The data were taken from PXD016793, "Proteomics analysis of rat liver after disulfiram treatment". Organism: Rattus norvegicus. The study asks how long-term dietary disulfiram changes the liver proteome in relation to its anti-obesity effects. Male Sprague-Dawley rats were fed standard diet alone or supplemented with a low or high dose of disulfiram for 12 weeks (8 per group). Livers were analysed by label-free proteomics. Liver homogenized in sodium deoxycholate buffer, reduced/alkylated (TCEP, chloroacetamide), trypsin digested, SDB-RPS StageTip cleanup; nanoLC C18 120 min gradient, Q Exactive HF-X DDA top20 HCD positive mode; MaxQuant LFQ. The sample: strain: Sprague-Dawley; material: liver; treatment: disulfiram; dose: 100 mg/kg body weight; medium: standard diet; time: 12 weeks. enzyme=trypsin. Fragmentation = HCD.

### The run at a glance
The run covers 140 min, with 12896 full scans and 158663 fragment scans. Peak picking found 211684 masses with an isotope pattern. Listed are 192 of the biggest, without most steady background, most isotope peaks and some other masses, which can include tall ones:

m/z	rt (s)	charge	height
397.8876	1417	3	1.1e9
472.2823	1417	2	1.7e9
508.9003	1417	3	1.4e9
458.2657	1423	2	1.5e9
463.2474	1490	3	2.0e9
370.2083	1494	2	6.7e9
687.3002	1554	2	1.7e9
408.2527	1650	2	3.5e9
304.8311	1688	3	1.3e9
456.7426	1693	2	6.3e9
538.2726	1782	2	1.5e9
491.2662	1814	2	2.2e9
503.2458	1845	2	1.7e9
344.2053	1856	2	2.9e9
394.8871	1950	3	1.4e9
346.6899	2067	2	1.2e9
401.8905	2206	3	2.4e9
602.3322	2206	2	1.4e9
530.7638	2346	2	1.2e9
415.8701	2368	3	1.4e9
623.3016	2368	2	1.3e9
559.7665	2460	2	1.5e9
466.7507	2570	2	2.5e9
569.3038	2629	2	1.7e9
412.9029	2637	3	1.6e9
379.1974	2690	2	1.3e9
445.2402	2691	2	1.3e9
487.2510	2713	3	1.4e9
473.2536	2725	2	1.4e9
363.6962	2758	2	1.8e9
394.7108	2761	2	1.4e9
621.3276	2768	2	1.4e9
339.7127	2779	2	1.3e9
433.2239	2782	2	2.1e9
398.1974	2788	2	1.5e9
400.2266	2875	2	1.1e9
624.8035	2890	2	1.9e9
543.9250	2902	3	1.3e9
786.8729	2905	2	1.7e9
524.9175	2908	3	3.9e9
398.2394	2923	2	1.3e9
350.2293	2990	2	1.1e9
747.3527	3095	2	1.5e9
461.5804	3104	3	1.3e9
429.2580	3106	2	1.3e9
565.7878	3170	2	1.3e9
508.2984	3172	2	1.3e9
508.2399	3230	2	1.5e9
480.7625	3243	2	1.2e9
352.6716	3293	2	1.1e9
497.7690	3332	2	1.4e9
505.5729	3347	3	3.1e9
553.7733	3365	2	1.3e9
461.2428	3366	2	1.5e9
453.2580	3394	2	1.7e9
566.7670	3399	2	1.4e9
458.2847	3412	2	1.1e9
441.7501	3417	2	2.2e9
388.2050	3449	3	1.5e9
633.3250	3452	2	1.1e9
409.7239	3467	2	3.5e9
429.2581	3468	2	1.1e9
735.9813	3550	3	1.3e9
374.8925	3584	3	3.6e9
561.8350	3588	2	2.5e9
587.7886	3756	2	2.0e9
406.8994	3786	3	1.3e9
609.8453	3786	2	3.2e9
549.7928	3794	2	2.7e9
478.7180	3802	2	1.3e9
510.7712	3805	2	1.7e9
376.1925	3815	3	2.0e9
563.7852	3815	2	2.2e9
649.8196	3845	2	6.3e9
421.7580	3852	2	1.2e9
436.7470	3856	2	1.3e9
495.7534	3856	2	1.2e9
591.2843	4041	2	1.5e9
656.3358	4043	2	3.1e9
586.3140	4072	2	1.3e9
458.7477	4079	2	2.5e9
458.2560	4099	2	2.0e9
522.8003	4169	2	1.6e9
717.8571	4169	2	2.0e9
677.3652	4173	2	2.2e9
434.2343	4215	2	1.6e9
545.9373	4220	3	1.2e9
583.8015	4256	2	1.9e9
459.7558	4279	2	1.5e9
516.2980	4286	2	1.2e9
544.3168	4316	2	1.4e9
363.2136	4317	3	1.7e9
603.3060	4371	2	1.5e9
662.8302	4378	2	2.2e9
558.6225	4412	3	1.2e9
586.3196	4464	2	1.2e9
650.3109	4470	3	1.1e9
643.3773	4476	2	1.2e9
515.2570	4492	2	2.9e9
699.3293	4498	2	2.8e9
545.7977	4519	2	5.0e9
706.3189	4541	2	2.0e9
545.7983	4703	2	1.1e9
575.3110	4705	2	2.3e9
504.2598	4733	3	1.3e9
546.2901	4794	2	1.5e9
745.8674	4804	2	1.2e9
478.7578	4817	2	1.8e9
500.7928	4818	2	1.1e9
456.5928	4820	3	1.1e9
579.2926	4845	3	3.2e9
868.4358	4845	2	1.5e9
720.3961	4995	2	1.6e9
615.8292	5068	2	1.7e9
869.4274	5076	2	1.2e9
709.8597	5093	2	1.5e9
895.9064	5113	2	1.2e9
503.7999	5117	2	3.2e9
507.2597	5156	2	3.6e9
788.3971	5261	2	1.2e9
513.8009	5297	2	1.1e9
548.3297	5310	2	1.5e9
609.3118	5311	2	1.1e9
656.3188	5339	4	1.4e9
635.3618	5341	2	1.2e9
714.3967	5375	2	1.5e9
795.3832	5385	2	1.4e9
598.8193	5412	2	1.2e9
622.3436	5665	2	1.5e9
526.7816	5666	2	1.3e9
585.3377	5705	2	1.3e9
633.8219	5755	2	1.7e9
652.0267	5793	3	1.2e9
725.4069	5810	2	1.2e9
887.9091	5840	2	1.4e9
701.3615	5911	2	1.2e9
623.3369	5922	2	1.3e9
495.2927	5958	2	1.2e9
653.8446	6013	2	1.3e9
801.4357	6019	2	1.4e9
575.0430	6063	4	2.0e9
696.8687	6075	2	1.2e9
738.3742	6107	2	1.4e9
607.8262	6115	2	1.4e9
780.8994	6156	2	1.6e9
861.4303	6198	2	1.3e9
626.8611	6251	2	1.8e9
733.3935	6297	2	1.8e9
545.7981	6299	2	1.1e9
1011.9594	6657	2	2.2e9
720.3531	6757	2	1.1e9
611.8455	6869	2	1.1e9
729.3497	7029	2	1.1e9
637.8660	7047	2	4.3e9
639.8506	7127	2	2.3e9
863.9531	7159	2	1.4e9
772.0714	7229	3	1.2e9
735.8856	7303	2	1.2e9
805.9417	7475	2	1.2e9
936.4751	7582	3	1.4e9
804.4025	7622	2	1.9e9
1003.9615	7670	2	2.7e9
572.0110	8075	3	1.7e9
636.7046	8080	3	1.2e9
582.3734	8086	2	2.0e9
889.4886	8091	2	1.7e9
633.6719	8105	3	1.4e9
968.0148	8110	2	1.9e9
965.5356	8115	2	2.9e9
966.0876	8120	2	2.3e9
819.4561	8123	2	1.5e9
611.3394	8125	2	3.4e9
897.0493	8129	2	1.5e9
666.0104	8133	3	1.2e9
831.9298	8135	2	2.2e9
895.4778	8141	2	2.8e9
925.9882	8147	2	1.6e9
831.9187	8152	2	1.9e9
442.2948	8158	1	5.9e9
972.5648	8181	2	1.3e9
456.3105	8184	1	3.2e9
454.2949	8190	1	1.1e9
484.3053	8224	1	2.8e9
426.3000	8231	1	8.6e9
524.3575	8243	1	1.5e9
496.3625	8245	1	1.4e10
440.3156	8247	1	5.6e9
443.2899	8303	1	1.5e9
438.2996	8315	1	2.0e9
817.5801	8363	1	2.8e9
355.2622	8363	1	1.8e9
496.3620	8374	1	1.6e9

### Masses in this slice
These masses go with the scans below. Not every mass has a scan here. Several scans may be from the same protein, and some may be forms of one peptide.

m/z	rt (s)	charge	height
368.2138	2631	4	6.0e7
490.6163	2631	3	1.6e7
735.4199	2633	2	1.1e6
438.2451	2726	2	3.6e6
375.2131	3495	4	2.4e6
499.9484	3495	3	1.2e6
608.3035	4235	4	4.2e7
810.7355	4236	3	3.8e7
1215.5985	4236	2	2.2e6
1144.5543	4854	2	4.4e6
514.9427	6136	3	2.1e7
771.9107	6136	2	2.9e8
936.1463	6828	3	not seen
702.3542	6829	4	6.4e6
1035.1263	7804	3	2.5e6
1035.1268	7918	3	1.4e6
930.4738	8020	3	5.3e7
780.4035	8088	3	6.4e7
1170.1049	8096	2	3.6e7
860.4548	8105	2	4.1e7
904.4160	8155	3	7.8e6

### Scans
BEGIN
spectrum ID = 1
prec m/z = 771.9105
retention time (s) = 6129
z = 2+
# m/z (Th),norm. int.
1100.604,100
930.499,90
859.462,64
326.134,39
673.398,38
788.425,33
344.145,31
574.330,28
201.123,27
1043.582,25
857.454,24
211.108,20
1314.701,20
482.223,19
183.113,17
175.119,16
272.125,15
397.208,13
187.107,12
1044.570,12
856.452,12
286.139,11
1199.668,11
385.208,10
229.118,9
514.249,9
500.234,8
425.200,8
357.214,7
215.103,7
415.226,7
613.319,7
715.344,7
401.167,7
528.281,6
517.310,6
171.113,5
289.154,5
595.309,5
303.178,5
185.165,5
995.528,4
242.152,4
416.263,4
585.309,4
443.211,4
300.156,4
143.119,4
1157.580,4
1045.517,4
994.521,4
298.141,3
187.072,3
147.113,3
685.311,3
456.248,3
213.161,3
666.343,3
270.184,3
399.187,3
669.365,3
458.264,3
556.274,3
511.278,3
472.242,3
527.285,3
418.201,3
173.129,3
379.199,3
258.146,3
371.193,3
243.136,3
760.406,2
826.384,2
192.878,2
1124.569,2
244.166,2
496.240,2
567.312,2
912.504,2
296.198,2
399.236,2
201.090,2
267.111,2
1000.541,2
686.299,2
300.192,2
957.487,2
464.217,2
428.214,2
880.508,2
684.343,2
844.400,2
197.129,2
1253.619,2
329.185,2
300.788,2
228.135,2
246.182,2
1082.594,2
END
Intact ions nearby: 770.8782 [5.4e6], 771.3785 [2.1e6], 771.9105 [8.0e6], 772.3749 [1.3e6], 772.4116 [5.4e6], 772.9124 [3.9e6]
Best match: EVDVGLAADVGTLQR [99%]
Interpreted peaks:
143.119  GL-CO internal
171.113  GL internal
175.119  y1+
187.072  AD internal
187.107  VD-CO internal
201.123  a2+
211.108  b2-H2O+
215.103  VD internal
229.118  b2+
242.152  LQ internal
258.146  VGT internal
272.125  DVG internal
286.139  ADV internal
303.178  y2+
326.134  b3-H2O+
344.145  b3+
371.193  VDVG internal
385.208  DVGL internal
399.236  y3-NH3+
416.263  y3+
425.200  b4-H2O+
443.211  b4+
472.242  a5+
482.223  b5-H2O+
500.234  b5+
517.310  y4+
574.330  y5+
595.309  b6-H2O+
613.319  b6+
666.343  b7-H2O+
673.398  y6+
788.425  y7+
859.462  y8+
930.499  y9+
1043.582  y10+
1082.594  y11-H2O+
1100.604  y11+
1199.668  y12+
1314.701  y13+

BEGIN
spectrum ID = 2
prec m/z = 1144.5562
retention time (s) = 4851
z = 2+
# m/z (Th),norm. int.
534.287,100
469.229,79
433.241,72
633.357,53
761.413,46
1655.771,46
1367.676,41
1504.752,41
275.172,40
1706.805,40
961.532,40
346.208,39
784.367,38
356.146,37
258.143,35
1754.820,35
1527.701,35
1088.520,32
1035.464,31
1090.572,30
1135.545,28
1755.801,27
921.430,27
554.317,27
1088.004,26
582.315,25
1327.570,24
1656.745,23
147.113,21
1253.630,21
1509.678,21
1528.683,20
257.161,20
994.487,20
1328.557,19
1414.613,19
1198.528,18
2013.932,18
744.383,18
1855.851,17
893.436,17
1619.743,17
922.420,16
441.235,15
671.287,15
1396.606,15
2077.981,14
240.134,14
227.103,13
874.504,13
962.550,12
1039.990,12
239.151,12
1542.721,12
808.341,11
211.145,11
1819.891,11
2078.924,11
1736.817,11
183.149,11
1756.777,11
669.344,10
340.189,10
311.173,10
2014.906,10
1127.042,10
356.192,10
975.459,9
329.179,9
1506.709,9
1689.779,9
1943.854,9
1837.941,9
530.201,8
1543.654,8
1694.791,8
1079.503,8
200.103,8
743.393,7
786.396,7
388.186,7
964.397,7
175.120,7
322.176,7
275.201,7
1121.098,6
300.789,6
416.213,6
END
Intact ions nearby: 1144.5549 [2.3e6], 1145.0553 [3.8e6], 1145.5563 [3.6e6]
Best match: unidentified

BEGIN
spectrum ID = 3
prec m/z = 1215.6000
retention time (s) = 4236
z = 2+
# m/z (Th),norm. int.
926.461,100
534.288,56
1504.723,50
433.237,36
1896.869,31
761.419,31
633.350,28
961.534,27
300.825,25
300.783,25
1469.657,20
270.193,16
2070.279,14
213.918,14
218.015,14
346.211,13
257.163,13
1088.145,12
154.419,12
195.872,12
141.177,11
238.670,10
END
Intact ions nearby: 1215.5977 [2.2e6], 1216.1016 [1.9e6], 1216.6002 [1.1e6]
Best match: RIPEEVSDHNYESIQVTSAQK [90%]
Interpreted peaks:
257.163  y2-H2O+
270.193  b2+
346.211  y3+
433.237  y4+
534.288  y5+
633.350  y6+
761.419  y7+
926.461  b8+
961.534  y9+
1469.657  b12+
1504.723  y13+

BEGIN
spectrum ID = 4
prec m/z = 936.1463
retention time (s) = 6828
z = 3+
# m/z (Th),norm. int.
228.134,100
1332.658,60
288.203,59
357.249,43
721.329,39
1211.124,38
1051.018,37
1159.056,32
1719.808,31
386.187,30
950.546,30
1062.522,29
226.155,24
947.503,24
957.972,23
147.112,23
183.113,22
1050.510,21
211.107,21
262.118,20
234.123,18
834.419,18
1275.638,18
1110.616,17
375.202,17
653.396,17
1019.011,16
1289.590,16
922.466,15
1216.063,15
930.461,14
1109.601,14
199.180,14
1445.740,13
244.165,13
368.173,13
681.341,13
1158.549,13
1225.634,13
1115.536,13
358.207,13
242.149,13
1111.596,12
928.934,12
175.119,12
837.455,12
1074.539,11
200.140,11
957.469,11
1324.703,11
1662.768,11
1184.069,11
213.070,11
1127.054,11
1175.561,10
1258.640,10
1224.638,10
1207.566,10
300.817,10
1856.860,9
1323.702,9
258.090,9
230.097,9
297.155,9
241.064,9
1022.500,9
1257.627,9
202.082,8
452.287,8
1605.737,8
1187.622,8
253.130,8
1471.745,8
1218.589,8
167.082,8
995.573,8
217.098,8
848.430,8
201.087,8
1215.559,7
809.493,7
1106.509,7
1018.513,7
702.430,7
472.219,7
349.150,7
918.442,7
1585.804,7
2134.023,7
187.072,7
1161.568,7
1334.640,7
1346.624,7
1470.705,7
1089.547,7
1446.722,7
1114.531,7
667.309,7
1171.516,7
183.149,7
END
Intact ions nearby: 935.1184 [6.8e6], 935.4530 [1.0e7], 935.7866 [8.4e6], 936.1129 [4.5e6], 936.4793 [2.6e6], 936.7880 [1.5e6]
Best match: C[Carbamidomethyl]PKPVIAAIHGGC[Carbamidomethyl]IGGGVDLISAC[Carbamidomethyl]DIR [99%]
Interpreted peaks:
175.119  y1+
230.097  a2+
258.090  b2+
288.203  y2+
368.173  b3-H2O+
375.202  b7-NH3++
386.187  b3+
452.287  PVIAA internal
681.341  b13++
721.329  y6+
834.419  y7+
837.455  b8+
928.934  y18++
930.461  b19++
947.503  y8+
950.546  b9+
1062.522  y9+
1211.124  y24++
1257.627  y12-H2O+
1258.640  y12-H2O+ iso1
1275.638  y12+
1323.702  y26++
1332.658  y13+
1445.740  y14+
1662.768  y16+
1719.808  y17+
1856.860  y18+
Probable second peptide in the scan: LNFNSEGEAEELM[Oxidation]VDNWRPAQPLK/3 at m/z 935.12, with y1+ 147.112, b2+ 228.134, y3+ 357.249, y6+ 653.396, y7+ 809.493, y8+ 995.573

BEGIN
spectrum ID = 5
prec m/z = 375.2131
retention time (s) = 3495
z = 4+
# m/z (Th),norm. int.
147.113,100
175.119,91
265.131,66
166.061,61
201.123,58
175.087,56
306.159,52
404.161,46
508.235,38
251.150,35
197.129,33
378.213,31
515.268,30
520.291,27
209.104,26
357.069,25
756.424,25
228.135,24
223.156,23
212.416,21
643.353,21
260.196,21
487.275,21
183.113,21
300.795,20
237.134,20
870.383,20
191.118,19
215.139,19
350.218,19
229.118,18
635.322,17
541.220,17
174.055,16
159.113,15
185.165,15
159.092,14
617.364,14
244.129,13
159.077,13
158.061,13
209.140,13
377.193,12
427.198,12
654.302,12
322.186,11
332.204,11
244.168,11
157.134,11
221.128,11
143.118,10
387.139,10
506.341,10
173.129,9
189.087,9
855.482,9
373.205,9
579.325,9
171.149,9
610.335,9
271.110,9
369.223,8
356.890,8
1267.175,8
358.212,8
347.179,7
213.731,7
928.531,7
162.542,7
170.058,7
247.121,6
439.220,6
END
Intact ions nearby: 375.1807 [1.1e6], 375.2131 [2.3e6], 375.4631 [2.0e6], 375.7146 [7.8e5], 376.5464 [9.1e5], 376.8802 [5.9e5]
Best match: [Formyl]-HVLHVQLNRPEK [85%] or other [15%]
Interpreted peaks:
147.113  y1+
166.061  b1+
237.134  a2+
247.121  b2-H2O+
265.131  b2+
322.186  y5++
350.218  a3+
373.205  y3+
378.213  b3+
487.275  a4+
515.268  b4+
617.364  y10++
643.353  y5+
756.424  y6+
855.482  b7+

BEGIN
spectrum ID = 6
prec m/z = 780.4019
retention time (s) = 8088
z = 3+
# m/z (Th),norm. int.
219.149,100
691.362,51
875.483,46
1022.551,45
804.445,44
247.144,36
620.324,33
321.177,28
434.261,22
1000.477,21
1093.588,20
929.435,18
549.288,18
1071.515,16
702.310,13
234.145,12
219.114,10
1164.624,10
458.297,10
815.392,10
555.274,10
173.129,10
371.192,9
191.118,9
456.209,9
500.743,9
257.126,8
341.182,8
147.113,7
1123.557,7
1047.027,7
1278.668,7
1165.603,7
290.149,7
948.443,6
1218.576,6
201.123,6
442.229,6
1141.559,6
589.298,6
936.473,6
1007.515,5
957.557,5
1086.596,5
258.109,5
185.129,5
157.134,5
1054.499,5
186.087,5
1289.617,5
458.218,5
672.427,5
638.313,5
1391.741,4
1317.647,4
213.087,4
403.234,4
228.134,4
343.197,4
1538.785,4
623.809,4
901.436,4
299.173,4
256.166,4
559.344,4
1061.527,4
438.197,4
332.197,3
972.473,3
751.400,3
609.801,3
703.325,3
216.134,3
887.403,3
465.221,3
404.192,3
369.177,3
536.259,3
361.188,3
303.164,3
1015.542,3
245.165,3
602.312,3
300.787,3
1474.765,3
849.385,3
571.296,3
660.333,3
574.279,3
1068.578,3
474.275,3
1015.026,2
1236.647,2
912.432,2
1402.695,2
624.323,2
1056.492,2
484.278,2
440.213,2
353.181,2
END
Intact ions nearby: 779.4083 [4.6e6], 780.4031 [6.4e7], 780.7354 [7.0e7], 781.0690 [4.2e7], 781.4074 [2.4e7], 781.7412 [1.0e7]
Best match: VFPDKDVM[Oxidation]LNAAFALAADISSK [99%]
Interpreted peaks:
147.113  y1+
157.134  AL-CO internal
173.129  IS-CO internal
185.129  AL internal
186.087  NA internal
191.118  AF-CO internal
201.123  IS internal
213.087  PD internal
216.134  y2-H2O+
219.114  AF internal
219.149  a2+
228.134  LN internal
234.145  y2+
247.144  b2+
256.166  ALA internal
257.126  NAA internal
258.109  AAD internal
290.149  AAF internal
299.173  LNA internal
303.164  y3-H2O+
321.177  y3+
332.197  FAL internal
341.182  PDK internal
343.197  KDV internal
361.188  AAFA internal
371.192  LAAD internal
403.234  AFAL internal
404.192  NAAF internal
434.261  y4+
456.209  PDKD internal
549.288  y5+
555.274  PDKDV internal
602.312  y6-H2O+
620.324  y6+
623.809  b11++
691.362  y7+
702.310  PDKDVM[Oxidation] internal
804.445  y8+
875.483  y9+
948.443  b8+
1015.026  y20-CH4SO++
1022.551  y10+
1047.027  y20++
1061.527  b9+
1093.588  y11+
1164.624  y12+
1278.668  y13+
1317.647  b12+
1391.741  y14+
1538.785  y15+

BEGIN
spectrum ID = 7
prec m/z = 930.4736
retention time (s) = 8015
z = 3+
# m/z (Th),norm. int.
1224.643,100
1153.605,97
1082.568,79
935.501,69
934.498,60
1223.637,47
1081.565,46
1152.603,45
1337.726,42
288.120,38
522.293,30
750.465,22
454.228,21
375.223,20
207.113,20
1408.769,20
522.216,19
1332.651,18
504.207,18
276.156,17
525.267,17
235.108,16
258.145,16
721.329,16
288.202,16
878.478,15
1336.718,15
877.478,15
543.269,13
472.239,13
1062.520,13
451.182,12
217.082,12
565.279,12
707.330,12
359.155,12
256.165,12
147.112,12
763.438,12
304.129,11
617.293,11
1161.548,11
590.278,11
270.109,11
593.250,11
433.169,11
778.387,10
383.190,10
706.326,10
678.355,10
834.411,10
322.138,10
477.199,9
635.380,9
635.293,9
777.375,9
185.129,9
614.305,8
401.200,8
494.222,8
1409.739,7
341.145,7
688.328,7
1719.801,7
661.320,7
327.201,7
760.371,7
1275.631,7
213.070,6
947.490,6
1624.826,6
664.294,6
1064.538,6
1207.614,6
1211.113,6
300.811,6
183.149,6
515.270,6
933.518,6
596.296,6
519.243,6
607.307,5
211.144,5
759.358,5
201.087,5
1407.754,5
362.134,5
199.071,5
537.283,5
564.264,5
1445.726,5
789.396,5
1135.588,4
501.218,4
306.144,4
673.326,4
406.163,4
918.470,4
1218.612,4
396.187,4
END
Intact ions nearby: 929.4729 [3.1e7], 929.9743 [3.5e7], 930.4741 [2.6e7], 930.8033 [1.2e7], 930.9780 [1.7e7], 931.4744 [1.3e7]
Compared with scan 4, this peptide measures about 17.02 Da lighter. Shared peaks include that scan's y7+, y8+, y9+, y12+, y13+, y14+, y17+ and y24++. Shifted by that mass: scan 4's b9+ to 933.518.
Best match: C[Pyro-carbamidomethyl]PKPVIAAIHGGC[Carbamidomethyl]IGGGVDLISAC[Carbamidomethyl]DIR [70%] or other [30%]
Interpreted peaks:
213.070  a2+
288.202  y2+
537.283  a5+
565.279  b5+
678.355  b6+
721.329  y6+
777.375  b16-H2O++
834.411  y7+
933.518  b9+
947.490  y8+
1062.520  y9+
1211.113  y24++
1218.612  y11+
1275.631  y12+
1332.651  y13+
1445.726  y14+
1719.801  y17+

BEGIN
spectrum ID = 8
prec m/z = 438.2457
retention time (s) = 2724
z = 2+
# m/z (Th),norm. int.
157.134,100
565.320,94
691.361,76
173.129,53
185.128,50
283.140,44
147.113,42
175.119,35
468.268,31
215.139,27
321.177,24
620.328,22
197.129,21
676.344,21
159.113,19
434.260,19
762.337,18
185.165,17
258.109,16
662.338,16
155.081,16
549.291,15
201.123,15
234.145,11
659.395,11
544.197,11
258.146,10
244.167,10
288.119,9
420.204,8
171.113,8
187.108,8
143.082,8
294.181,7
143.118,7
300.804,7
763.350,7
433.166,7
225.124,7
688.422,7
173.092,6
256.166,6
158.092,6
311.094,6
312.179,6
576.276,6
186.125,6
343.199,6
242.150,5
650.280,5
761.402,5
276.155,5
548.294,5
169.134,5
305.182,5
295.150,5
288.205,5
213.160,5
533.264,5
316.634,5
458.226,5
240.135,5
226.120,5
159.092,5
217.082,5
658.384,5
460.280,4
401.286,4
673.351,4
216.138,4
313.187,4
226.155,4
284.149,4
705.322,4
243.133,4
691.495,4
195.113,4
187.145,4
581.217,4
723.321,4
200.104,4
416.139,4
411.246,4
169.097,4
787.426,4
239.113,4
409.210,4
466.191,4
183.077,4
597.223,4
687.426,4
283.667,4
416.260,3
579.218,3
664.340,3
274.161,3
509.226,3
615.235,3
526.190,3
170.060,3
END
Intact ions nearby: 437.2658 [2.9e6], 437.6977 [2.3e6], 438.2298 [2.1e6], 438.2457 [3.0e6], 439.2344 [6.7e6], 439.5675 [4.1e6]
Compared with scan 6, the neutral mass is about 1463.71 Da lighter. Shared peaks include scan 6's y1+, y2+, y3+, y4+, y5+, y6+ and y7+.
Best match: ALAADISSK [99%]
Interpreted peaks:
147.113  y1+
157.134  a2+
185.128  b2+
234.145  y2+
256.166  b3+
258.109  AAD internal
321.177  y3+
434.260  y4+
549.291  y5+
620.328  y6+
673.351  y7-H2O+
691.361  y7+
787.426  y8-NH3+

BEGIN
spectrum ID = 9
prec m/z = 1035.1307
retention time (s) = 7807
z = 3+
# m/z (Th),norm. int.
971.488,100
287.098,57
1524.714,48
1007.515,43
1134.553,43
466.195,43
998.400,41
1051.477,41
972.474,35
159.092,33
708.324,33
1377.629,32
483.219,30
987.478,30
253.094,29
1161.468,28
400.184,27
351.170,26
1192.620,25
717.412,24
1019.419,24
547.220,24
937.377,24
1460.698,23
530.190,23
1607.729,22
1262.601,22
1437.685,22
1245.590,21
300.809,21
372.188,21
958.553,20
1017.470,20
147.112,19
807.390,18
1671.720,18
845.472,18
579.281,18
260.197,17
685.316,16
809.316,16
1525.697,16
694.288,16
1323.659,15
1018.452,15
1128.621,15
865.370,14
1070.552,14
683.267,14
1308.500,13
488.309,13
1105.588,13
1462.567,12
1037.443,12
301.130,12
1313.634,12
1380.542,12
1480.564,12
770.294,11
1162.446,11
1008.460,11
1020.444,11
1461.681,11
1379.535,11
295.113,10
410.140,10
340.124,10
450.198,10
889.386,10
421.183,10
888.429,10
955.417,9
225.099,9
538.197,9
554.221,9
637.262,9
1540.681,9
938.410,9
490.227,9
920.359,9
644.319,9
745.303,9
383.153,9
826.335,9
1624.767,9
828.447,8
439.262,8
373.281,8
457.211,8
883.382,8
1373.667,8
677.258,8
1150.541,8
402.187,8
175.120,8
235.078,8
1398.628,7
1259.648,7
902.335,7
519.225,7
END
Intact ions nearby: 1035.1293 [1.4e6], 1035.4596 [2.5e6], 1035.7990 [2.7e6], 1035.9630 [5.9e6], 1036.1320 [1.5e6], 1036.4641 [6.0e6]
Best match: DHSVDESLDYM[Oxidation]ATWNMSM[Oxidation]LQTQDIIK [99%]
Interpreted peaks:
147.112  y1+
159.092  Imm-W
225.099  a2+
235.078  b2-H2O+
253.094  b2+
260.197  y2+
340.124  b3+
373.281  y3+
421.183  b4-H2O+
488.309  y4+
554.221  b5+
683.267  b6+
717.412  y6+
770.294  b7+
828.447  y7-NH3+
845.472  y7+
865.370  b8-H2O+
883.382  b8+
958.553  y8+
998.400  b9+
1105.588  y9+
1128.621  y10-CH4SO+
1161.468  b10+
1192.620  y10+
1308.500  b11+
1323.659  y11+
1379.535  b12+
1380.542  b12+ iso1
1437.685  y12+
1462.567  b13-H2O+

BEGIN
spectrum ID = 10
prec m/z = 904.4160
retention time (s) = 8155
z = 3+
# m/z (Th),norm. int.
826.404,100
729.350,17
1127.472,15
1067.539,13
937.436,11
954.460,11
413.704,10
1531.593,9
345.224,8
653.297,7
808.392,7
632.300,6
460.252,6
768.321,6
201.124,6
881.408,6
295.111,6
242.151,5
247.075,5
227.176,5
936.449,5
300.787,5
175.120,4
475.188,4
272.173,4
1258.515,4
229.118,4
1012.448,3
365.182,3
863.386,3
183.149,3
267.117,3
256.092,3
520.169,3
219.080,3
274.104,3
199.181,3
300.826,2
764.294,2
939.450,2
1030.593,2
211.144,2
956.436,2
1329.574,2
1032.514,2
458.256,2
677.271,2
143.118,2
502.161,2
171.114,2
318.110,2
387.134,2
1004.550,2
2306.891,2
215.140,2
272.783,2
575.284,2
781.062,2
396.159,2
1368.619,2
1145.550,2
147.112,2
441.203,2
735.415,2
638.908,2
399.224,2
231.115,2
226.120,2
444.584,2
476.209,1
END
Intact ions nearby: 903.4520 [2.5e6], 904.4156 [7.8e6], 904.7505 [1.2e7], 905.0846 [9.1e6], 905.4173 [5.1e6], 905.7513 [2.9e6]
Best match: M[Oxidation]FTSGIDLMDMASDILQPPGDDVAR [99%]
Interpreted peaks:
143.118  GI-CO internal
171.114  GI internal
175.120  y1+
199.181  IL-CO internal
201.124  ID-CO internal
219.080  MD-CO internal
226.120  QP internal
227.176  IL internal
229.118  ID internal
242.151  LQ internal
247.075  MD internal
256.092  ASD-H2O internal
267.117  a2+
274.104  ASD internal
295.111  b2+
318.110  DMA internal
345.224  y3+
365.182  y7++
396.159  b3+
399.224  GIDL internal
413.704  y8++
460.252  y4+
475.188  DLMD internal
575.284  y5+
632.300  y6+
653.297  b6+
729.350  y7+
768.321  b7+
808.392  y8-H2O+
826.404  y8+
863.386  b8-H2O+
881.408  b8+
936.449  y9-H2O+
937.436  y9-NH3+
954.460  y9+
1012.448  b9+
1067.539  y10+
1127.472  b10+
1258.515  b11+
1329.574  b12+
1531.593  b14+

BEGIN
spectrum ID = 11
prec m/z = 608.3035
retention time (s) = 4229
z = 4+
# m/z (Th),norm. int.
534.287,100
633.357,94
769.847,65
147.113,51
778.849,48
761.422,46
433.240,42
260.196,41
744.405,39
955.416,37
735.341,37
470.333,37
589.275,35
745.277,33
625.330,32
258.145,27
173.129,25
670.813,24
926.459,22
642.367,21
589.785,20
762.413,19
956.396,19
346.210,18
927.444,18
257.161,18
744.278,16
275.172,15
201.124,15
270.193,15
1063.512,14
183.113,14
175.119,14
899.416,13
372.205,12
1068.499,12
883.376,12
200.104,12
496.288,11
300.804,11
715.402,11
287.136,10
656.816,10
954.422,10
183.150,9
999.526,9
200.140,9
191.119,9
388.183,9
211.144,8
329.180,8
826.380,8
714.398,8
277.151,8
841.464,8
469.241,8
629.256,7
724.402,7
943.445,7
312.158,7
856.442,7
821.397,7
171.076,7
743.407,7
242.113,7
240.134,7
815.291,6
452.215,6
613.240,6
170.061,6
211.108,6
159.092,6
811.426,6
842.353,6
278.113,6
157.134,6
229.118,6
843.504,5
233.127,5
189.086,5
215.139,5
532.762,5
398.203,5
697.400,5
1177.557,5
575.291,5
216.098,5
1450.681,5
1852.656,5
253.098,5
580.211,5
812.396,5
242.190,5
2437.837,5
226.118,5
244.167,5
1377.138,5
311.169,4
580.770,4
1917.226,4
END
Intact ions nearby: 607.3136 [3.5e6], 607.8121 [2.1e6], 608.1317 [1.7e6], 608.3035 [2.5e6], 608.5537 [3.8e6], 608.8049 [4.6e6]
Same neutral mass as scan 3, in a different charge state and at about the same time. Shared peaks include scan 3's b2+, b8+, y3+, y4+, y5+, y6+ and y7+.
Best match: RIPEEVSDHNYESIQVTSAQK [99%]
Interpreted peaks:
147.113  y1+
171.076  TS-H2O internal
173.129  SI-CO internal
175.119  b3-H2O++
183.113  SI-H2O internal
183.150  IP-CO internal
189.086  TS internal
200.104  AQ internal
201.124  SI internal
211.108  EV-H2O internal
211.144  IP internal
229.118  EV internal
240.134  b4-NH3++
257.161  y2-H2O+
258.145  y2-NH3+
270.193  b2+
275.172  y2+
278.113  NY internal
287.136  SAQ internal
329.180  y3-NH3+
346.210  y3+
372.205  y7-H2O++
388.183  TSAQ internal
433.240  y4+
496.288  b4+
534.287  y5+
580.770  b10-NH3++
589.275  b10++
625.330  b5+
633.357  y6+
670.813  b11++
724.402  b6+
735.341  b12++
743.407  y7-H2O+
761.422  y7+
769.847  b13-H2O++
778.849  b13++
811.426  b7+
826.380  b14-H2O++
899.416  b15++
926.459  b8+
1063.512  b9+
1177.557  b10+

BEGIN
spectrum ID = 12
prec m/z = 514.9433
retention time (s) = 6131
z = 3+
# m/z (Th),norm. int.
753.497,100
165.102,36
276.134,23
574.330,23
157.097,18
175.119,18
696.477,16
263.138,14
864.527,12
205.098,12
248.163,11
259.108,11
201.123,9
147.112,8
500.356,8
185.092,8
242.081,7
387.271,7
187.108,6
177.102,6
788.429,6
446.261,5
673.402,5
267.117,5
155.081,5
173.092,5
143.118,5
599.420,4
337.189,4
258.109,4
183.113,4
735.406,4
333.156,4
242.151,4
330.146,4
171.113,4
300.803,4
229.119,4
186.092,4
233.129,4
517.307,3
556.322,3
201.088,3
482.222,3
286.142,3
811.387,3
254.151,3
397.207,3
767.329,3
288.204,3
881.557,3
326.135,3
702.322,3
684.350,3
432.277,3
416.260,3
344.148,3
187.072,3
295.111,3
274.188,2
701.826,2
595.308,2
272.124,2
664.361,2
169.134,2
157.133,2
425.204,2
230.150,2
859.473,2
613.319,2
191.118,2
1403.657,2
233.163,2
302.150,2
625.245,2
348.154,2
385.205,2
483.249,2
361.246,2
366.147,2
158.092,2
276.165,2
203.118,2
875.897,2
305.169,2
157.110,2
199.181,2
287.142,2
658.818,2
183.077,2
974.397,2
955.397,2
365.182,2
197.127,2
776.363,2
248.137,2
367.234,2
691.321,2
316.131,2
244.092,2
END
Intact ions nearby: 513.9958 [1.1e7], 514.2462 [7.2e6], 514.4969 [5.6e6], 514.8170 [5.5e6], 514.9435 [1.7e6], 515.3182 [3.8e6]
The same neutral mass as scan 1, at another charge and at about the same time. Shared peaks include scan 1's b6+, y1+, y3+, y4+, y5+, y6+, y7+ and y8+.
Best match: EVDVGLAADVGTLQR [99%]
Interpreted peaks:
157.110  y1-H2O+
158.092  y1-NH3+
175.119  y1+
201.123  a2+
229.119  b2+
326.135  b3-H2O+
344.148  b3+
416.260  y3+
425.204  b4-H2O+
482.222  b5-H2O+
517.307  y4+
556.322  y5-H2O+
574.330  y5+
595.308  b6-H2O+
613.319  b6+
673.402  y6+
684.350  b7+
788.429  y7+
859.473  y8+
Probable second peptide in the scan: FQGPVLLVR/2 at m/z 514.82, with y2+ 274.188, b2+ 276.134, b3+ 333.156, y3+ 387.271, y4+ 500.356, y6+ 696.477, y7+ 753.497, y8+ 881.557

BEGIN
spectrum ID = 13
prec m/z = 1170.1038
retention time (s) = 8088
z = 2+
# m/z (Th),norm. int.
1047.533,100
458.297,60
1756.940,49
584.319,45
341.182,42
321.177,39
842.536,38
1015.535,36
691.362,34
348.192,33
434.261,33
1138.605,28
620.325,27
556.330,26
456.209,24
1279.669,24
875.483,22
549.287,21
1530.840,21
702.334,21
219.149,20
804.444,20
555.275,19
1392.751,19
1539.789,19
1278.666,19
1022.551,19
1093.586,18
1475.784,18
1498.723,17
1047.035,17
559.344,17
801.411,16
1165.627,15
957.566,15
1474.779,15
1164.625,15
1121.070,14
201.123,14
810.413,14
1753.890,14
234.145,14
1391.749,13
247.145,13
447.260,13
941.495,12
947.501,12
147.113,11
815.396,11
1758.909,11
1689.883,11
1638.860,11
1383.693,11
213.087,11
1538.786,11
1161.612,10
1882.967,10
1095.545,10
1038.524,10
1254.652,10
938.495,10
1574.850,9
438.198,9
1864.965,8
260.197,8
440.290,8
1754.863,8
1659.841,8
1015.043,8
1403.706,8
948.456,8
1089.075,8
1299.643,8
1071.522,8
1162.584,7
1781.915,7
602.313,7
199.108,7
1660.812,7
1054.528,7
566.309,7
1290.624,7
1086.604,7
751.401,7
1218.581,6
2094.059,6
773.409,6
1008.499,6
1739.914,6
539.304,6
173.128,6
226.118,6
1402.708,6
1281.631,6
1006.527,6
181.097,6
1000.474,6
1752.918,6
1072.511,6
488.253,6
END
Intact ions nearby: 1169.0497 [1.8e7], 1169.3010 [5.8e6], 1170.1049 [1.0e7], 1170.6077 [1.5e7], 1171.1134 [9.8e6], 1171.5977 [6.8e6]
The same neutral mass as scan 6, in a different charge state and at about the same time. The peaks in common include scan 6's y9+, y10+, y11+, y12+, y13+, y14+, y15+ and y20++.
Best match: VFPDKDVM[Oxidation]LNAAFALAADISSK [99%]
Interpreted peaks:
147.113  y1+
219.149  a2+
234.145  y2+
247.145  b2+
321.177  y3+
341.182  PDK internal
434.261  y4+
456.209  PDKD internal
488.253  FPDK internal
549.287  y5+
555.275  PDKDV internal
602.313  y6-H2O+
620.325  y6+
691.362  y7+
801.411  b7+
804.444  y8+
875.483  y9+
948.456  b8+
1022.551  y10+
1038.524  y20-NH3++
1047.035  y20++
1093.586  y11+
1164.625  y12+
1165.627  y12+ iso1
1278.666  y13+
1279.669  y13+ iso1
1299.643  b12-H2O+
1391.749  y14+
1392.751  y14+ iso1
1474.779  y15-CH4SO+
1475.784  y15-CH4SO+ iso1
1538.786  y15+
1539.789  y15+ iso1
Probable second peptide in the scan: SIFVHPEPFSIENGLLTPTLK/2 at m/z 1170.14, with b2+ 201.123, y2+ 260.197, b3+ 348.192, b4+ 447.260, y4+ 458.297, y5+ 559.344, b5+ 584.319, b7+ 810.413, y8+ 842.536, b9+ 1054.528, b11+ 1254.652, b12+ 1383.693

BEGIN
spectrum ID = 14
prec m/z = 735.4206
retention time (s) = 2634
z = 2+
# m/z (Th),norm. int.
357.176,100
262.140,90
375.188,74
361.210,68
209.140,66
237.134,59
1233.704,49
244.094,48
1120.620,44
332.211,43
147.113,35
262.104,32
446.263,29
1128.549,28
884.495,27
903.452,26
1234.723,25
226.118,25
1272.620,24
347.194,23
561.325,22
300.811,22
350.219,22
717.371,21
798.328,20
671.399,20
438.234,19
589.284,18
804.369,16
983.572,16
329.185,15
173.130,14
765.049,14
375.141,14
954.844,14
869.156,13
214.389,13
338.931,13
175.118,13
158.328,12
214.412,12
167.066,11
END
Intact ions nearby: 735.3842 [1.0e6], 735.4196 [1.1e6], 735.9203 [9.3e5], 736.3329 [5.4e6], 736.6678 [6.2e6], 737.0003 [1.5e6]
Compared with scan 5, this peptide measures about 28.00 Da lighter. Shared peaks include scan 5's y1+. Moved by the same mass: scan 5's b2+ to 237.134, b3+ to 350.219.
Best match: HVLHVQLNRPEK [90%]
Interpreted peaks:
147.113  y1+
209.140  a2+
237.134  b2+
332.211  b3-H2O+
350.219  b3+
884.495  y7+
983.572  y8+
1120.620  y9+
1233.704  y10+

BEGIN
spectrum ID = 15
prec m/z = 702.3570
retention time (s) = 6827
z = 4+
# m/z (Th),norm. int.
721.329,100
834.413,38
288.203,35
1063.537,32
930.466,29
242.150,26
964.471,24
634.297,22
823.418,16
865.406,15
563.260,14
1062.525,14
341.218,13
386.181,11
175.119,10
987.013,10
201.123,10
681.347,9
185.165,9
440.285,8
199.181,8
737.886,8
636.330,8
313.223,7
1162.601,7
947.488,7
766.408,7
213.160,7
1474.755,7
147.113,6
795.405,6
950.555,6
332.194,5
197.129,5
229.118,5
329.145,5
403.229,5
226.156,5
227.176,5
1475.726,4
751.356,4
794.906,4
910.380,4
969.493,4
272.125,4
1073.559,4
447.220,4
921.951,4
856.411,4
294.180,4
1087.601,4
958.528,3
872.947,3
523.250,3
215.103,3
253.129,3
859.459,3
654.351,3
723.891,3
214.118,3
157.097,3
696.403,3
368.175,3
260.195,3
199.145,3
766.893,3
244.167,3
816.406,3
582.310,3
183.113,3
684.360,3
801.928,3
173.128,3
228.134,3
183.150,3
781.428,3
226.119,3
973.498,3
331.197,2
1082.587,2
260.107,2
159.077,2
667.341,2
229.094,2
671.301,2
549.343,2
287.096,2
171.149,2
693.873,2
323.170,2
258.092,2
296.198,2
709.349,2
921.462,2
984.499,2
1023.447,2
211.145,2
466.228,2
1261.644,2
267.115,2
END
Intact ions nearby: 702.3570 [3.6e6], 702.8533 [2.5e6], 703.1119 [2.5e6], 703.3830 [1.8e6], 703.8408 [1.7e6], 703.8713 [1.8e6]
Same neutral mass as scan 4, in a different charge state and at about the same time. Shared peaks include scan 4's b13++, b19++, y1+, y2+, y6+, y7+, y8+ and y9+.
Best match: C[Carbamidomethyl]PKPVIAAIHGGC[Carbamidomethyl]IGGGVDLISAC[Carbamidomethyl]DIR [99%]
Interpreted peaks:
157.097  GV internal
159.077  SA internal
173.128  IS-CO internal
175.119  y1+
183.113  IS-H2O internal
185.165  VI-CO internal
197.129  PV internal
199.181  LI-CO internal
201.123  IS internal
213.160  VI internal
214.118  GGV internal
215.103  VD internal
226.156  PK internal
227.176  LI internal
228.134  IGG internal
229.118  DL internal
258.092  b2+
272.125  GVD internal
288.203  y2+
329.145  GGVD internal
368.175  b3-H2O+
386.181  b3+
403.229  y3+
523.250  y9-NH3++
563.260  y4+
582.310  b5+
634.297  y5+
681.347  b13++
721.329  y6+
737.886  b14++
766.408  b15++
794.906  b16++
795.405  b16++ iso1
816.406  y7-H2O+
823.418  b17++
834.413  y7+
872.947  b18++
921.462  b19-H2O++
921.951  b19-NH3++
930.466  b19++
947.488  y8+
950.555  b9+
987.013  b20++
1062.525  y9+
1087.601  b10+
1162.601  y23++
1474.755  b14+

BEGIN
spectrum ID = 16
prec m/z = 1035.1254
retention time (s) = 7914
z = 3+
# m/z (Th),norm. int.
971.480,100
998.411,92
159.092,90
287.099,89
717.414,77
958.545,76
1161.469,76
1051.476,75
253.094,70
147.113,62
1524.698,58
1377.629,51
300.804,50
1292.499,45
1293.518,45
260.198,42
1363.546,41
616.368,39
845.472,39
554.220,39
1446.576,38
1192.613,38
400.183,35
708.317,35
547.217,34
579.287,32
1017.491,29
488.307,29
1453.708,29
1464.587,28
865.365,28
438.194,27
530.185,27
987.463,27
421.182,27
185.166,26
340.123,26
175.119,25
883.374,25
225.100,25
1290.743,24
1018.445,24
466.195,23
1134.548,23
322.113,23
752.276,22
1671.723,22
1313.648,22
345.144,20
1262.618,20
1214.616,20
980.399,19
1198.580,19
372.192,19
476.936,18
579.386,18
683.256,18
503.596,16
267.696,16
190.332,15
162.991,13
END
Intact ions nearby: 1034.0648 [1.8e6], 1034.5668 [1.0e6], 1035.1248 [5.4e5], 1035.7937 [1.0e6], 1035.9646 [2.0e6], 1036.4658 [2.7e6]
The same precursor as scan 9, but 2 min later. A modification may sit on another residue here, which would move the fragments between the two sites. The peaks in common include scan 9's b10+, y1+, y2+, y4+, y6+, y7+, y8+ and y10+.
Best match: DHSVDESLDYMATWNM[Oxidation]SM[Oxidation]LQTQDIIK [99%]
Interpreted peaks:
147.113  y1+
159.092  Imm-W
225.100  a2+
253.094  b2+
260.198  y2+
322.113  b3-H2O+
340.123  b3+
421.182  b4-H2O+
488.307  y4+
554.220  b5+
616.368  y5+
683.256  b6+
717.414  y6+
752.276  b7-H2O+
845.472  y7+
865.365  b8-H2O+
883.374  b8+
958.545  y8+
980.399  b9-H2O+
998.411  b9+
1161.469  b10+
1192.613  y10+
1292.499  b11+
1363.546  b12+
1446.576  b13-H2O+
1453.708  y12+
1464.587  b13+

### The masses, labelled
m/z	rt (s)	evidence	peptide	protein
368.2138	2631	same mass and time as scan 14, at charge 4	HVLHVQLNRPEK	Ech1
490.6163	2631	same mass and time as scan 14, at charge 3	HVLHVQLNRPEK	Ech1
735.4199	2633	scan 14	HVLHVQLNRPEK	Ech1
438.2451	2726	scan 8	ALAADISSK	Ech1
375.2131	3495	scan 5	[Formyl]-HVLHVQLNRPEK	Ech1
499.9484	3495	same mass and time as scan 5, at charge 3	[Formyl]-HVLHVQLNRPEK	Ech1
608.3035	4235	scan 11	RIPEEVSDHNYESIQVTSAQK	Ech1
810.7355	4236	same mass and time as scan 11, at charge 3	RIPEEVSDHNYESIQVTSAQK	Ech1
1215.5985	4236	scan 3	RIPEEVSDHNYESIQVTSAQK	Ech1
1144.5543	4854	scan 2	no label	-
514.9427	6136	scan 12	EVDVGLAADVGTLQR	Ech1
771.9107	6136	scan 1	EVDVGLAADVGTLQR	Ech1
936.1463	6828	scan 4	C[Carbamidomethyl]PKPVIAAIHGGC[Carbamidomethyl]IGGGVDLISAC[Carbamidomethyl]DIR	Ech1
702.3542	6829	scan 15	C[Carbamidomethyl]PKPVIAAIHGGC[Carbamidomethyl]IGGGVDLISAC[Carbamidomethyl]DIR	Ech1
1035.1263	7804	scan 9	DHSVDESLDYM[Oxidation]ATWNMSM[Oxidation]LQTQDIIK	Ech1
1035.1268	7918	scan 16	DHSVDESLDYMATWNM[Oxidation]SM[Oxidation]LQTQDIIK	Ech1
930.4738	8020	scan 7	C[Pyro-carbamidomethyl]PKPVIAAIHGGC[Carbamidomethyl]IGGGVDLISAC[Carbamidomethyl]DIR (uncertain)	Ech1, if the peptide is right
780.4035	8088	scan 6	VFPDKDVM[Oxidation]LNAAFALAADISSK	Ech1
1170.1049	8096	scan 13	VFPDKDVM[Oxidation]LNAAFALAADISSK	Ech1
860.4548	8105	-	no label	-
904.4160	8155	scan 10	M[Oxidation]FTSGIDLMDMASDILQPPGDDVAR	Ech1

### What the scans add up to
- Scans 1, 3, 4, 5, 6, 8, 9, 10, 11, 12, 13, 14, 15 and 16: 8 peptides of Delta(3,5)-Delta(2,4)-dienoyl-CoA isomerase, mitochondrial (Ech1, Q62651). These scans cover residues 44-76, 112-136, 158-184, 196-210, 245-266 and 283-308 of its 327 residues. Scan 7 may belong here too.